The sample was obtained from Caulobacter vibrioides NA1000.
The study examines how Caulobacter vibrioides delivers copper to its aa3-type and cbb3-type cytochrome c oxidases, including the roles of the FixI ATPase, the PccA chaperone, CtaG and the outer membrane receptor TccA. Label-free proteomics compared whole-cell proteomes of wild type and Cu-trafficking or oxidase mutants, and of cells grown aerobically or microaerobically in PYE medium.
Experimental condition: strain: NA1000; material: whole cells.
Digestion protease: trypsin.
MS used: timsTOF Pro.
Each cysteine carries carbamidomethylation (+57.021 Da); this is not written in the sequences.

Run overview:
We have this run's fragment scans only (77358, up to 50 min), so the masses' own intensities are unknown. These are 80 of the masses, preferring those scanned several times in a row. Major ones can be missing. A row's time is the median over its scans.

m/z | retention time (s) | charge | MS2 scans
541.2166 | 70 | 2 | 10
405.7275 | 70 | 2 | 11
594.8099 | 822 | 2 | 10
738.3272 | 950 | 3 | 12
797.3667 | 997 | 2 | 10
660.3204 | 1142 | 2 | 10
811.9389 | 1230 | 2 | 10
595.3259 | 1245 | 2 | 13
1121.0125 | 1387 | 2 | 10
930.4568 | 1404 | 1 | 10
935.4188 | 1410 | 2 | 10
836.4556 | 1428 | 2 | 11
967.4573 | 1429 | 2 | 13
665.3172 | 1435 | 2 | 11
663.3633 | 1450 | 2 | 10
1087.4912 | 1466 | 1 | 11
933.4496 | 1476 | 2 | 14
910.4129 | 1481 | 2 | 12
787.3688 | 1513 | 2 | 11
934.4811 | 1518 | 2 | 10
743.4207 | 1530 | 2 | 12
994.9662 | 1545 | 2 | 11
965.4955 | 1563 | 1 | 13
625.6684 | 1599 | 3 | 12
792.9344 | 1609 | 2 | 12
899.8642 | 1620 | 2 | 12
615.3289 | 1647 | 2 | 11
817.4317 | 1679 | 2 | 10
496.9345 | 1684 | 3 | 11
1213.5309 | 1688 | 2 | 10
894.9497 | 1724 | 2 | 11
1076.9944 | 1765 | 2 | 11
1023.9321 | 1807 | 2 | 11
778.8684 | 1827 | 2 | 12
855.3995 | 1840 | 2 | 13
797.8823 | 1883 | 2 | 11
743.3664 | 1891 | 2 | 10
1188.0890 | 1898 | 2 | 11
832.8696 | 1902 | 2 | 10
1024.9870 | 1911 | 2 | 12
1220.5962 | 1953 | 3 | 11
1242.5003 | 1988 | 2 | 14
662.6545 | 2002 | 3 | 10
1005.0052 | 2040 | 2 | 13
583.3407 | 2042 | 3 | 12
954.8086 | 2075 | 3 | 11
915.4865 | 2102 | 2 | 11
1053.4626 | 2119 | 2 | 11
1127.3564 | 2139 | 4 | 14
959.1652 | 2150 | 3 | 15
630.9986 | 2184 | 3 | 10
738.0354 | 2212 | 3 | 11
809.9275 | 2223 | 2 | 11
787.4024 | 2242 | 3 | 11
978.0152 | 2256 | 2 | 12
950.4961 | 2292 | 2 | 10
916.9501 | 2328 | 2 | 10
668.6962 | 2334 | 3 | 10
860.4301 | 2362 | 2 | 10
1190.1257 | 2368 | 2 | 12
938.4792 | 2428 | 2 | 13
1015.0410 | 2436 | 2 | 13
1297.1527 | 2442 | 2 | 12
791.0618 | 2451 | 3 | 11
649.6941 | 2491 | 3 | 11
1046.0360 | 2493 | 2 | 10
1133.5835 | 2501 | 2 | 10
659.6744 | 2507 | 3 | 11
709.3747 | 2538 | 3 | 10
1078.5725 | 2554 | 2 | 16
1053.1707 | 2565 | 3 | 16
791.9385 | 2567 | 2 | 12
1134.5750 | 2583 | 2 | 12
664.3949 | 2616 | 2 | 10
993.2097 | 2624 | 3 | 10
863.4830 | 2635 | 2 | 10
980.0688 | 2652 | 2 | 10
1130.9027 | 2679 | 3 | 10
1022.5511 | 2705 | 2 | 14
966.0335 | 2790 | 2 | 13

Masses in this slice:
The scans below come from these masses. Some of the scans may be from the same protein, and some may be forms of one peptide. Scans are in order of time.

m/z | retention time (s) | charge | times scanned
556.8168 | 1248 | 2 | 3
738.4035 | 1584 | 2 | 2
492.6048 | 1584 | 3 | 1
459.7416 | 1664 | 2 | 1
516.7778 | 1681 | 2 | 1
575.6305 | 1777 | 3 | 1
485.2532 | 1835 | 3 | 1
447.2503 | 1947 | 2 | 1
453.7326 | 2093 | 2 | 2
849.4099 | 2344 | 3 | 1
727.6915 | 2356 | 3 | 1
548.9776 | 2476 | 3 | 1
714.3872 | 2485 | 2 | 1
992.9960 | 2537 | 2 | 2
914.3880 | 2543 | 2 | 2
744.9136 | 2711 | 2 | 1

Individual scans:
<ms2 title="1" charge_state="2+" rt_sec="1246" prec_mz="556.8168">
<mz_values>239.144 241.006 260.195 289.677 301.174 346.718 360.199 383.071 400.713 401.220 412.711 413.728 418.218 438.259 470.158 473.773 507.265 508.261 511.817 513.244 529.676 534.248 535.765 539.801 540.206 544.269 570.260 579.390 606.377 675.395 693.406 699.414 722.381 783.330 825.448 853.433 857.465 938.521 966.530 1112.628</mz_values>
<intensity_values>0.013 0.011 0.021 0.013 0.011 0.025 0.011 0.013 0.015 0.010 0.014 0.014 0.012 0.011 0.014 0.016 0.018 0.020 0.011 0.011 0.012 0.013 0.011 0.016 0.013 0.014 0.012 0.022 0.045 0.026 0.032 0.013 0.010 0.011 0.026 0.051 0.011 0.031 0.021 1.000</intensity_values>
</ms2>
Hits: none found

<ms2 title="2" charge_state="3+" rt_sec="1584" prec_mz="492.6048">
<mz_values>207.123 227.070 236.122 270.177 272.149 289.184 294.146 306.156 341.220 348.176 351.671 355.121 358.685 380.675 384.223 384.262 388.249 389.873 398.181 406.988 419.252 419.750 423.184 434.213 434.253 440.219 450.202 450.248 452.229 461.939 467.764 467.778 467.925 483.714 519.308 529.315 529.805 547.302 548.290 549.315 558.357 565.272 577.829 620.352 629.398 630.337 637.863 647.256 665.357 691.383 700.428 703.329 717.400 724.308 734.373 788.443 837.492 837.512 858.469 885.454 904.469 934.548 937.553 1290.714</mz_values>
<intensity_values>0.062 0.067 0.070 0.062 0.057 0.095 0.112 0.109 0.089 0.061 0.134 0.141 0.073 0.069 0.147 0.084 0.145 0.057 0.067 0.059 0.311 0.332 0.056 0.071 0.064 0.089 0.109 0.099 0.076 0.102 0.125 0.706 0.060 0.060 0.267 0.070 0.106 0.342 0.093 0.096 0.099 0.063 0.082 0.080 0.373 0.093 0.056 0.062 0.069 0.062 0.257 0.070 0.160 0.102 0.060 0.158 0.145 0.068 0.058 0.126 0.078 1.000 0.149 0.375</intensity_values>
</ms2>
Hits:
1. GQENIPHAAGLVAAK - high, 99%
Source protein: 1-acyl-sn-glycerol-3-phosphate acyltransferase (CCNA_02302, A0A0H3CA30)
Peak identities: y3+ at 289.18; PHA internal at 306.16; AGLV internal at 341.22; y4+ at 388.25; y9++ at 419.25; y9++ M+1 at 419.75; PHAAG internal at 434.21; y10++ at 467.78; PHAAGL internal at 547.30; y6+ at 558.36; y7+ at 629.40; b14++ at 665.36; y8+ at 700.43; y9+ at 837.49; y10+ at 934.55; y13+ at 1290.71

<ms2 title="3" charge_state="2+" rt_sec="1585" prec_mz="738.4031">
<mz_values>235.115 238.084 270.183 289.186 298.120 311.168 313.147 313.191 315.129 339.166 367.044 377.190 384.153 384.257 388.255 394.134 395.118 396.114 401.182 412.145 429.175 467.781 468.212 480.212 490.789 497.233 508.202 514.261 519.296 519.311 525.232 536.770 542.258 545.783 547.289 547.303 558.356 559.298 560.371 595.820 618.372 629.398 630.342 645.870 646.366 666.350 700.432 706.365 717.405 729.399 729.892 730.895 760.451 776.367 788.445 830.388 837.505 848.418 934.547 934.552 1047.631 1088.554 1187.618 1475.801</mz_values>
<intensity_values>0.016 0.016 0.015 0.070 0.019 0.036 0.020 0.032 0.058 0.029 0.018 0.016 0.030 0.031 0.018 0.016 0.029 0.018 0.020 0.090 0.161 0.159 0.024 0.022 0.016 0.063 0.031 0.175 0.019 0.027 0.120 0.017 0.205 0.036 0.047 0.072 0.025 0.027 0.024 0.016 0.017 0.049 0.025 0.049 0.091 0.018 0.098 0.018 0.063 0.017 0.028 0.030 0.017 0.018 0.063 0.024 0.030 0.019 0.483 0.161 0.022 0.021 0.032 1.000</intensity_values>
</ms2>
Same neutral mass as scan 2, at another charge and at about the same time. The peaks in common include that scan's y3+, y4+, y6+, y7+, y8+, y9+, y10+ and y10++.
Hits:
1. GQENIPHAAGLVAAK - high, 99%
Source protein: 1-acyl-sn-glycerol-3-phosphate acyltransferase (CCNA_02302, A0A0H3CA30)
Peak identities: GLV internal at 270.18; y3+ at 289.19; b3+ at 315.13; y4+ at 388.26; b4-NH3+ at 412.15; b4+ at 429.18; y10++ at 467.78; a5+ at 514.26; b5-NH3+ at 525.23; b5+ at 542.26; y6+ at 558.36; y7+ at 629.40; y13++ at 645.87; y8+ at 700.43; precursor-H2O++ at 729.40; precursor-NH3++ at 729.89; b7+ at 776.37; b8-NH3+ at 830.39; y9+ at 837.51; y10+ at 934.55; y11+ at 1047.63; b11+ at 1088.55; b12+ at 1187.62; precursor+ at 1475.80

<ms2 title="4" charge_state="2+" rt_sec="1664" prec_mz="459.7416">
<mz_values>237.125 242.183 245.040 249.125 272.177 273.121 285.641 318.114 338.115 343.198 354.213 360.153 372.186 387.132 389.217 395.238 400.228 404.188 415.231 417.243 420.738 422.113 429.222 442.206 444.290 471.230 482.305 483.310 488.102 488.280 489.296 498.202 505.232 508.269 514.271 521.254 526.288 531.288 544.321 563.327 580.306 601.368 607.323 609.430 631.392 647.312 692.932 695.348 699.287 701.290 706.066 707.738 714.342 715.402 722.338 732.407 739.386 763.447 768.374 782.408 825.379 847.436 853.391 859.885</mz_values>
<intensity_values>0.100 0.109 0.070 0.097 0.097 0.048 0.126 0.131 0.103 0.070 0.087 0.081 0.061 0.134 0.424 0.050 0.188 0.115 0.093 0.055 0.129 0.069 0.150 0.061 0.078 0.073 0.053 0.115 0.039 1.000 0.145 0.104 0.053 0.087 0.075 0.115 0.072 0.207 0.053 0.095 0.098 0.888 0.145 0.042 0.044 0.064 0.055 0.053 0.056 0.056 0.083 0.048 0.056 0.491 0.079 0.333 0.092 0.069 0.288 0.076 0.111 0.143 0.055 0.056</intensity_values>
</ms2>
Hits:
1. ADMIVVDR - high, 99%
Source protein: 1-acyl-sn-glycerol-3-phosphate acyltransferase (CCNA_02302, A0A0H3CA30)
Peak identities: y2-NH3+ at 273.12; b3+ at 318.11; y3-NH3+ at 372.19; y3+ at 389.22; y4+ at 488.28; y5+ at 601.37; y6+ at 732.41; y7+ at 847.44

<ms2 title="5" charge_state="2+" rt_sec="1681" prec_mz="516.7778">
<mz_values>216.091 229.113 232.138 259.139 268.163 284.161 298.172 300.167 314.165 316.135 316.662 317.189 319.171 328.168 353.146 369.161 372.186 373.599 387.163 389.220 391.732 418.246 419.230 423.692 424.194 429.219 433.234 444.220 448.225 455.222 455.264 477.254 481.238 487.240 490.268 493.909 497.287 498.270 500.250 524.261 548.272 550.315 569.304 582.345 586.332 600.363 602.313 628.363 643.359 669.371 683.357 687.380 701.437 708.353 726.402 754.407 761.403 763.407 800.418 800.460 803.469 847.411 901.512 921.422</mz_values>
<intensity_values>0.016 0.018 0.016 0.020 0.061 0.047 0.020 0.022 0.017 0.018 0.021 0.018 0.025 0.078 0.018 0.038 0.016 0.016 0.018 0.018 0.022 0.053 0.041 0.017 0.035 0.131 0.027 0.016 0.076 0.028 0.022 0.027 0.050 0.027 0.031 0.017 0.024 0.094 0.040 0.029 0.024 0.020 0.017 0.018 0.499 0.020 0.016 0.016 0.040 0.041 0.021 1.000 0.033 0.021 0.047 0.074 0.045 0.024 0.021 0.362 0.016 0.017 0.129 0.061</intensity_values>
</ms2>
Hits:
1. MTITAPVSGR - high, 99%
Source protein: RND family efflux transporter, MFP subunit (CCNA_03300, A0A0H3CC02)
Peak identities: y2+ at 232.14; PVS internal at 284.16; y3+ at 319.17; b3-H2O+ at 328.17; y8-H2O++ at 391.73; y4+ at 418.25; b4-H2O+ at 429.22; y5-H2O+ at 497.29; y5-NH3+ at 498.27; b5-H2O+ at 500.25; y6-NH3+ at 569.30; y6+ at 586.33; y7-H2O+ at 669.37; y7+ at 687.38; y8+ at 800.46; y9+ at 901.51

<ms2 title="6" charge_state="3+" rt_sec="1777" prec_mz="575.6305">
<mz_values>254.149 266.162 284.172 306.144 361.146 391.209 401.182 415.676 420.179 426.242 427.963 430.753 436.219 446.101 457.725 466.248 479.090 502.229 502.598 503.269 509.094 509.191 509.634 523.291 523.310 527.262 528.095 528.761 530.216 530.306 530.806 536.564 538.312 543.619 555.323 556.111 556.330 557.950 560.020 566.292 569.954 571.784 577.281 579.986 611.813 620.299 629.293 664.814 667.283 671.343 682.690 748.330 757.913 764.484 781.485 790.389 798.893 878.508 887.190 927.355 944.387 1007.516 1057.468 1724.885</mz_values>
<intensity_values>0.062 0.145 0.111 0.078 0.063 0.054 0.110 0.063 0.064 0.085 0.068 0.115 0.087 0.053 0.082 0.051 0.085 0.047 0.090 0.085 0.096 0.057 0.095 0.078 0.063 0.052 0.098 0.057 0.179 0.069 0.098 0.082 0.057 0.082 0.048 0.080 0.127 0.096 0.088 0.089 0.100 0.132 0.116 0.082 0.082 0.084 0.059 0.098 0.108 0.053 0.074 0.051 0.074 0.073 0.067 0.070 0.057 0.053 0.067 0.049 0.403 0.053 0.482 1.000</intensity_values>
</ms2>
Hits:
1. DREEHYNLISALHK - high, 99%
Source protein: Replication-associated recombination protein A (CCNA_01342, A0A0H3C719)
Peak identities: y2-H2O+ at 266.16; y2+ at 284.17; b3+ at 401.18; b6++ at 415.68; a4+ at 502.23; b4+ at 530.22; y5+ at 555.32; precursor-NH3+++ at 569.95; b10-H2O++ at 620.30; b10++ at 629.29; b11++ at 664.81; b5+ at 667.28; y7+ at 781.49; y8-NH3+ at 878.51; b7-NH3+ at 927.36; b7+ at 944.39; b8+ at 1057.47

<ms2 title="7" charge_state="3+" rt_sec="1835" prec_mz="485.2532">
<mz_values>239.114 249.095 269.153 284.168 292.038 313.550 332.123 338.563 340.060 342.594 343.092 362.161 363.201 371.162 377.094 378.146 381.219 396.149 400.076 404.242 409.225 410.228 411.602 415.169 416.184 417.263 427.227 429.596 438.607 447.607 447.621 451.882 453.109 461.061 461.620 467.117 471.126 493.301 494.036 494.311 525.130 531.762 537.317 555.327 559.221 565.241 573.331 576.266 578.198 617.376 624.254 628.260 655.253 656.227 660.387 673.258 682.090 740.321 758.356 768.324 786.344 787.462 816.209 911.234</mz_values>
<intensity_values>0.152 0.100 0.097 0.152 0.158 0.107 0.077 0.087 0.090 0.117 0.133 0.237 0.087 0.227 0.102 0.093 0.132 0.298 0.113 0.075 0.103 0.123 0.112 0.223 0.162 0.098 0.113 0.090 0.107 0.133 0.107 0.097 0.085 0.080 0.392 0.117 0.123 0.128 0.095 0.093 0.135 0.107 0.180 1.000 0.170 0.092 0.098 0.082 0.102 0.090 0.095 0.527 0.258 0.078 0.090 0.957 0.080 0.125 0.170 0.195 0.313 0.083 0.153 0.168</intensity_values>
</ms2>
Compared with scan 6, this peptide measures about 271.13 Da lighter. Shared peaks include that scan's y2+ and y5+. Moved by the same mass: scan 6's b5+ to 396.15 (b3+ here), b7+ to 673.26 (b5+ here), b8+ to 786.34 (b6+ here).
Hits:
1. EEHYNLISALHK - high, 99%
Source protein: Replication-associated recombination protein A (CCNA_01342, A0A0H3C719)
Peak identities: y2+ at 284.17; b3-H2O+ at 378.15; b3+ at 396.15; y5-H2O+ at 537.32; y5+ at 555.33; b4+ at 559.22; b5-H2O+ at 655.25; b5-NH3+ at 656.23; b5+ at 673.26; b6-H2O+ at 768.32; b6+ at 786.34

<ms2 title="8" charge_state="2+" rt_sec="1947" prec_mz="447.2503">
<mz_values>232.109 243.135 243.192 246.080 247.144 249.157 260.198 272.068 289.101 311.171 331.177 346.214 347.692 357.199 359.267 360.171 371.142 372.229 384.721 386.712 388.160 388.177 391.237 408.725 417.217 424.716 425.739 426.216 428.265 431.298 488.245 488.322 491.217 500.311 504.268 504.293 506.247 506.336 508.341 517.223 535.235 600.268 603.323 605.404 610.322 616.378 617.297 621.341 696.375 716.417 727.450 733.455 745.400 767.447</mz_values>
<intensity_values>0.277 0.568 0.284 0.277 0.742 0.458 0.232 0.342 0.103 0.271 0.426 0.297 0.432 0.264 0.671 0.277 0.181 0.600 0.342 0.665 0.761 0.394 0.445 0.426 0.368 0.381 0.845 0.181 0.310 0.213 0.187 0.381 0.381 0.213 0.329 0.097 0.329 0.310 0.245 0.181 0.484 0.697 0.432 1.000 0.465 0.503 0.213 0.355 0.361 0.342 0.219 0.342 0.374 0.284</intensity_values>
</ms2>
Hits:
1. CQVFVLK - high, 99%
Source protein: Replication-associated recombination protein A (CCNA_01342, A0A0H3C719)
Peak identities: y2+ at 260.20; b2-NH3+ at 272.07; b2+ at 289.10; VFV internal at 346.21; y3+ at 359.27; a3+ at 360.17; b3-NH3+ at 371.14; y4-H2O+ at 488.32; y4+ at 506.34; b4-H2O+ at 517.22; b4+ at 535.24; y5+ at 605.40

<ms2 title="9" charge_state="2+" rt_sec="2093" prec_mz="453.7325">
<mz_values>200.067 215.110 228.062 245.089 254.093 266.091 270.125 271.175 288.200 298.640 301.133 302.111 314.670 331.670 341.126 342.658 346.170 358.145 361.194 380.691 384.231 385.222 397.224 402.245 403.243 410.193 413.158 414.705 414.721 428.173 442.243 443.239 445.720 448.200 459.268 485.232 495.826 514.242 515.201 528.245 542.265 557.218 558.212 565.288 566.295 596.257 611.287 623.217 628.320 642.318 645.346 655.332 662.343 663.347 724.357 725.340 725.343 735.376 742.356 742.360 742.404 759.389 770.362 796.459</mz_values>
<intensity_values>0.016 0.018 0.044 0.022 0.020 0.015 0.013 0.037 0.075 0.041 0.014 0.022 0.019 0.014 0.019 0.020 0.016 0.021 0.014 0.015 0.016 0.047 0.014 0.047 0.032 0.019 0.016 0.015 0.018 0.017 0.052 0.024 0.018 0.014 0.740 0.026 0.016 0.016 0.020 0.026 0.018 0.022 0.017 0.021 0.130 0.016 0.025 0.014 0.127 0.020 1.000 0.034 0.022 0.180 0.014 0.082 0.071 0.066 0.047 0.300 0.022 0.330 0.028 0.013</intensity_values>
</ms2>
Hits:
1. FNWGNLR - high, 99%
Source protein: Phosphatidate cytidylyltransferase (CCNA_01995, A0A0H3C7X9)
Peak identities: b2-NH3+ at 245.09; y2-NH3+ at 271.18; y2+ at 288.20; y3-NH3+ at 385.22; y3+ at 402.25; y4-NH3+ at 442.24; b3+ at 448.20; y4+ at 459.27; y5-NH3+ at 628.32; y5+ at 645.35; y6-NH3+ at 742.36; y6+ at 759.39

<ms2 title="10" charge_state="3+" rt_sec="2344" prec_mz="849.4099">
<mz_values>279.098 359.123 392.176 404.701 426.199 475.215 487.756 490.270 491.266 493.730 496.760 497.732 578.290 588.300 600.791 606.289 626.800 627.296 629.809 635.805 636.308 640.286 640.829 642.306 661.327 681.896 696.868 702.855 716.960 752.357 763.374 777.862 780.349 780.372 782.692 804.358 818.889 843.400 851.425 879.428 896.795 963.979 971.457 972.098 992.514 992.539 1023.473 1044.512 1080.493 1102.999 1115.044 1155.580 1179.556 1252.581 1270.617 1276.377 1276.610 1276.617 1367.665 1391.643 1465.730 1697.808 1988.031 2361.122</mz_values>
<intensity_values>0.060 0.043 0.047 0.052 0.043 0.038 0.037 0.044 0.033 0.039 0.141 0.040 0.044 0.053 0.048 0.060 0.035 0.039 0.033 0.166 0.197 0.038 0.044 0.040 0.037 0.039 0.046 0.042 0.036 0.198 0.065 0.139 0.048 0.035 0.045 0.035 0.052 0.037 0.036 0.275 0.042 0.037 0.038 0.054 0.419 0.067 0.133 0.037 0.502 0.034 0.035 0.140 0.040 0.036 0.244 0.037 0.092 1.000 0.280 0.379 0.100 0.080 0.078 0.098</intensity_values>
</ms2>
Hits:
1. AITGGHGADVIYDPVGGDVFDESVR - high, 99%
Source protein: Quinone oxidoreductase (CCNA_00809, A0A0H3C6C3)
Peak identities: YD internal at 279.10; PVGGD internal at 426.20; y8-NH3++ at 475.22; b11-H2O++ at 487.76; y4+ at 490.27; b11++ at 496.76; b12++ at 578.29; b13-H2O++ at 626.80; b13-H2O++ M+1 at 627.30; y12-H2O++ at 629.81; b13++ at 635.81; b13++ M+1 at 636.31; y6+ at 752.36; y14++ at 777.86; b9+ at 780.37; precursor-H2O+++ at 843.40; y7+ at 851.43; b10+ at 879.43; b20++ at 971.46; b11+ at 992.51; y9+ at 1023.47; y10+ at 1080.49; b12+ at 1155.58; y11+ at 1179.56; b13-H2O+ at 1252.58; b13+ at 1270.62; y12+ at 1276.62; b14+ at 1367.67; y13+ at 1391.64

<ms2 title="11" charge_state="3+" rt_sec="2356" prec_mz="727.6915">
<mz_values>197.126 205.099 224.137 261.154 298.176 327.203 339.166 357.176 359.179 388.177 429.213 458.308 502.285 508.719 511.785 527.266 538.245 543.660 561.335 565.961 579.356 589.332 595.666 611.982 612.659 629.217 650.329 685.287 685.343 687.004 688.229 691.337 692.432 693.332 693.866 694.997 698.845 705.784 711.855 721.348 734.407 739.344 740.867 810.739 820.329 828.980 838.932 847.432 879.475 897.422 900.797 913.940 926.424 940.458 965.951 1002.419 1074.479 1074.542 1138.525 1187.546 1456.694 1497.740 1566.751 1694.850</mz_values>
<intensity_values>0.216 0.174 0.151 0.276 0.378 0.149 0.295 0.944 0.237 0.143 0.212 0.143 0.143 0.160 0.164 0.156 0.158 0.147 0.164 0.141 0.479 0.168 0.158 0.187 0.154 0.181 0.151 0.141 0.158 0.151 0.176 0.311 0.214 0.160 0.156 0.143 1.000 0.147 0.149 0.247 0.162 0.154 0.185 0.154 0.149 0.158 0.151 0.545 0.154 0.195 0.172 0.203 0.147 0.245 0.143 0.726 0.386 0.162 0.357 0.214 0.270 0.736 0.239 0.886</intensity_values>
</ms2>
Hits:
1. ELNMPVTPLALNCGSHWNK - fairly high, 90%
Source protein: 1-acyl-sn-glycerol-3-phosphate acyltransferase (CCNA_02302, A0A0H3CA30)
Peak identities: y2+ at 261.15; PVT internal at 298.18; b3-H2O+ at 339.17; b3+ at 357.18; PVTPLA internal at 579.36; y11++ at 650.33; y12++ at 698.85; y13-NH3++ at 740.87; y15++ at 847.43; y8+ at 1002.42; y13+ at 1497.74

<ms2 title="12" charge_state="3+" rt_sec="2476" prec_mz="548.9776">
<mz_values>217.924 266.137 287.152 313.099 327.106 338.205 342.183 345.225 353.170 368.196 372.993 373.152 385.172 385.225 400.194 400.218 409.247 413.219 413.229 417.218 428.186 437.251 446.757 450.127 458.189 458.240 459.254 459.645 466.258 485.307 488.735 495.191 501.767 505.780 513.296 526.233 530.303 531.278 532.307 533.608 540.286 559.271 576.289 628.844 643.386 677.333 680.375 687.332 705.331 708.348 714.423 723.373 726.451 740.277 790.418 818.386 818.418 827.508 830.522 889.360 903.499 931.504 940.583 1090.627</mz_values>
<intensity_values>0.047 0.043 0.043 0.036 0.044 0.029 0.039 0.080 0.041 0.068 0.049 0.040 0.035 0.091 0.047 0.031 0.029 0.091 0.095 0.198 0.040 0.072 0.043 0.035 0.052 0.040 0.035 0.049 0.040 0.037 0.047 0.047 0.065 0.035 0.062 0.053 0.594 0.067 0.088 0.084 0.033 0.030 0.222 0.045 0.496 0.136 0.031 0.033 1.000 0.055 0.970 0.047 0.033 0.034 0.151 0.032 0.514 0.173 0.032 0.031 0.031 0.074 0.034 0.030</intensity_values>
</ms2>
Hits:
1. RANAYELLALINQR - high, 99%
Source protein: YbjN domain-containing protein (CCNA_00527, A0A0H3C716)
Peak identities: b3+ at 342.18; b6++ at 353.17; y3-NH3+ at 400.19; b4+ at 413.23; y3+ at 417.22; b8++ at 466.26; b9++ at 501.77; y4+ at 530.30; b5-NH3+ at 559.27; b5+ at 576.29; y5+ at 643.39; a6+ at 677.33; b6-H2O+ at 687.33; b6+ at 705.33; y6+ at 714.42; a7+ at 790.42; b7+ at 818.42; y7+ at 827.51; a8+ at 903.50; b8+ at 931.50; y8+ at 940.58

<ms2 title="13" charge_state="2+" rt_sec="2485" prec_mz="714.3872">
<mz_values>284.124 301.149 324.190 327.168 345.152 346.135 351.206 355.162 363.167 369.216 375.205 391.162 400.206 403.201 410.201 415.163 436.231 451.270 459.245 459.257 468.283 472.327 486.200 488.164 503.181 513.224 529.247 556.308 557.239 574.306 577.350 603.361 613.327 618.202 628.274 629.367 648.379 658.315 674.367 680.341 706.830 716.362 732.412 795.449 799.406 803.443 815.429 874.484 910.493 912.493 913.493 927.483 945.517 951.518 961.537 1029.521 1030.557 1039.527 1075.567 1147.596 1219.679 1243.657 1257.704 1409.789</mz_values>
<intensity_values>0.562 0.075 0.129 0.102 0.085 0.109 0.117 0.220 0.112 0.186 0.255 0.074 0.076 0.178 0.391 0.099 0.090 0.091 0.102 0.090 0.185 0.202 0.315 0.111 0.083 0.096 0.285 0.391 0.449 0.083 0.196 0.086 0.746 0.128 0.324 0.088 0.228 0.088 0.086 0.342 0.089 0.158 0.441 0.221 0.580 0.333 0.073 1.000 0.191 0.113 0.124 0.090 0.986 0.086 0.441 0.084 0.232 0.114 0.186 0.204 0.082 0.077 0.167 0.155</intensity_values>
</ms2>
Hits:
1. LASMILWGPPGTGK - high, 99%
Source protein: Replication-associated recombination protein A (CCNA_01342, A0A0H3C719)
Peak identities: a4+ at 375.21; y8++ at 400.21; b4+ at 403.20; y5+ at 459.26; y6+ at 556.31; y7+ at 613.33; b6+ at 629.37; y8+ at 799.41; y9+ at 912.49; y9+ M+1 at 913.49; b9-H2O+ at 951.52; y12+ at 1243.66

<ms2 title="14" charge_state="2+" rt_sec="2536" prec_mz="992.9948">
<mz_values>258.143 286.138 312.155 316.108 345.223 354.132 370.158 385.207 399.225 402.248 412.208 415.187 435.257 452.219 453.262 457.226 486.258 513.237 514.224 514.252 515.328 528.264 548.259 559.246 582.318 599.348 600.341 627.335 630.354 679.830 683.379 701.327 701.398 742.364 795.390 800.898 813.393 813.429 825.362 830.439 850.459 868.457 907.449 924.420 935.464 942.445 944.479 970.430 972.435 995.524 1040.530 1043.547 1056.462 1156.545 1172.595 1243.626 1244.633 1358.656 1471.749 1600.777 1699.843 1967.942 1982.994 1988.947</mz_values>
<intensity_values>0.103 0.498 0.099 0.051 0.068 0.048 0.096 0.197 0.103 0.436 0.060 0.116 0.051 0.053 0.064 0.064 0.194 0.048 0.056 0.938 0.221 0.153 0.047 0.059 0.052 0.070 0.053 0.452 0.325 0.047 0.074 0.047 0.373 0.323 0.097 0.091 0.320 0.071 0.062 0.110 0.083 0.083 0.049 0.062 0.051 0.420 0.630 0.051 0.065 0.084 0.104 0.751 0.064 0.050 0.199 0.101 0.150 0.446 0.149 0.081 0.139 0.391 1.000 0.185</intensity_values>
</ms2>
Hits:
1. DGLVELDAEVNEADLGGIR - high, 99%
Source protein: RND family efflux transporter, MFP subunit (CCNA_03300, A0A0H3CC02)
Peak identities: a3+ at 258.14; b3+ at 286.14; y3+ at 345.22; b4+ at 385.21; GLVE internal at 399.23; y4+ at 402.25; VELD internal at 457.23; a5+ at 486.26; b5+ at 514.25; y5+ at 515.33; b6+ at 627.34; y6+ at 630.35; y13++ at 679.83; y7-H2O+ at 683.38; y7+ at 701.40; b7+ at 742.36; b8-H2O+ at 795.39; y15++ at 800.90; b8+ at 813.39; y8+ at 830.44; b9-H2O+ at 924.42; y18++ at 935.46; b9+ at 942.45; y9+ at 944.48; y10+ at 1043.55; y11+ at 1172.60; y12+ at 1243.63; y12+ M+1 at 1244.63; y13+ at 1358.66; y14+ at 1471.75; y15+ at 1600.78; y16+ at 1699.84

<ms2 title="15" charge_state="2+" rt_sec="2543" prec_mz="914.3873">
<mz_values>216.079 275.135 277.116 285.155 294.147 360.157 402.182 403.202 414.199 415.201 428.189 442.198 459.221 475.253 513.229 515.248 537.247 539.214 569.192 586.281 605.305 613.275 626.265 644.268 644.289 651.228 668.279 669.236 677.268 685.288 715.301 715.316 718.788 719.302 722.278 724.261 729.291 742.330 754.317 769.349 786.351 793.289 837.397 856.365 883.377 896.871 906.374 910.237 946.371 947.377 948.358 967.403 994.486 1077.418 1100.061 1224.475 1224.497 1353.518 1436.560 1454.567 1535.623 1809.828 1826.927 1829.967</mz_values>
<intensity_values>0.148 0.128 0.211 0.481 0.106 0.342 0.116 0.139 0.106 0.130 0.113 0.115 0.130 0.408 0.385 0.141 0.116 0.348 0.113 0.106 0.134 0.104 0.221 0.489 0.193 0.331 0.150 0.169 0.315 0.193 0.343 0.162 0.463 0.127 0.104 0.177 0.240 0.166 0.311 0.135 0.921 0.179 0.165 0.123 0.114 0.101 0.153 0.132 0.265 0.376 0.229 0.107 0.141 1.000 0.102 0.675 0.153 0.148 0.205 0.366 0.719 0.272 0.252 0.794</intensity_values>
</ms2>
Hits:
1. TPDQAMAACMFETVGQA - high, 98%
Source protein: YbjN domain-containing protein (CCNA_00527, A0A0H3C716)
Peak identities: y3+ at 275.14; FE internal at 277.12; VGQ internal at 285.16; QAMA internal at 402.18; a4+ at 414.20; b4+ at 442.20; y5+ at 475.25; b5+ at 513.23; y6-H2O+ at 586.28; b6-H2O+ at 626.27; b6+ at 644.27; b7+ at 715.30; b8+ at 786.35; b9+ at 946.37; b10+ at 1077.42; b11+ at 1224.48; b12+ at 1353.52; b13-H2O+ at 1436.56; b13+ at 1454.57; b14-H2O+ at 1535.62

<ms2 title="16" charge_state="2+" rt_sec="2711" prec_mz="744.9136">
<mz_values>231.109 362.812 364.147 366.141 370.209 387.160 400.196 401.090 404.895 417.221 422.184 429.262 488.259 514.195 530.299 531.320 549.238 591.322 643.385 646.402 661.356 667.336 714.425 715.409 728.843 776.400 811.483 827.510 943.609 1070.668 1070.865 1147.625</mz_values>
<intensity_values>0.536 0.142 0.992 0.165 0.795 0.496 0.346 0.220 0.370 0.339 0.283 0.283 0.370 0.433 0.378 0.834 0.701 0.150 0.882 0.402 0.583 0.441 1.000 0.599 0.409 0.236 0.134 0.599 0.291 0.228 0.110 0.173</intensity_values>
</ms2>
Compared with scan 12, this peptide measures about 156.10 Da lighter. Recurring here: scan 12's y3+, y4+, y5+, y6+ and y7+. Moved by the same mass: that scan's b6+ to 549.24 (b5+ here).
Hits:
1. ANAYELLALINQR - high, 99%
Source protein: YbjN domain-containing protein (CCNA_00527, A0A0H3C716)
Peak identities: AYE internal at 364.15; y3-NH3+ at 400.20; y3+ at 417.22; y4+ at 530.30; b5+ at 549.24; y5+ at 643.39; y6+ at 714.43; y7+ at 827.51

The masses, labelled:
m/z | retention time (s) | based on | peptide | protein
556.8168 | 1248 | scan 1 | not assigned | -
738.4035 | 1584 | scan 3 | GQENIPHAAGLVAAK | 1-acyl-sn-glycerol-3-phosphate acyltransferase (A0A0H3CA30)
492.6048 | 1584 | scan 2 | GQENIPHAAGLVAAK | 1-acyl-sn-glycerol-3-phosphate acyltransferase (A0A0H3CA30)
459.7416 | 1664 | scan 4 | ADMIVVDR | 1-acyl-sn-glycerol-3-phosphate acyltransferase (A0A0H3CA30)
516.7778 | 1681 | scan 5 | MTITAPVSGR | RND family efflux transporter, MFP subunit (A0A0H3CC02)
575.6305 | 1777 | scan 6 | DREEHYNLISALHK | Replication-associated recombination protein A (A0A0H3C719)
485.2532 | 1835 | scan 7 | EEHYNLISALHK | Replication-associated recombination protein A (A0A0H3C719)
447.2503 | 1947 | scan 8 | CQVFVLK | Replication-associated recombination protein A (A0A0H3C719)
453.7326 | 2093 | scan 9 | FNWGNLR | Phosphatidate cytidylyltransferase (A0A0H3C7X9)
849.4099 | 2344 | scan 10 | AITGGHGADVIYDPVGGDVFDESVR | Quinone oxidoreductase (A0A0H3C6C3)
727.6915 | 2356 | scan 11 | ELNMPVTPLALNCGSHWNK | 1-acyl-sn-glycerol-3-phosphate acyltransferase (A0A0H3CA30)
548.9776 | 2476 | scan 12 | RANAYELLALINQR | YbjN domain-containing protein (A0A0H3C716)
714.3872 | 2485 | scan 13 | LASMILWGPPGTGK | Replication-associated recombination protein A (A0A0H3C719)
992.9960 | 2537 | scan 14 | DGLVELDAEVNEADLGGIR | RND family efflux transporter, MFP subunit (A0A0H3CC02)
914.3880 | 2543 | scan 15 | TPDQAMAACMFETVGQA | YbjN domain-containing protein (A0A0H3C716)
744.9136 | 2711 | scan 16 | ANAYELLALINQR | YbjN domain-containing protein (A0A0H3C716)

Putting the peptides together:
- Scans 2, 3, 4 and 11: 3 peptides of 1-acyl-sn-glycerol-3-phosphate acyltransferase (CCNA_02302, A0A0H3CA30). These scans cover residues 62-76, 114-121 and 172-190 of its 236 residues.
- Scans 5 and 14: 2 peptides of RND family efflux transporter, MFP subunit (CCNA_03300, A0A0H3CC02). These scans cover residues 180-189 and 214-232 of its 369 residues.
- Scans 6, 7, 8 and 13: 4 peptides of Replication-associated recombination protein A (CCNA_01342, A0A0H3C719). These scans cover residues 52-65, 159-165 and 243-256 of its 433 residues.
- Scans 12, 15 and 16: 3 peptides of YbjN domain-containing protein (CCNA_00527, A0A0H3C716). These scans cover residues 78-91 and 152-168 of its 168 residues.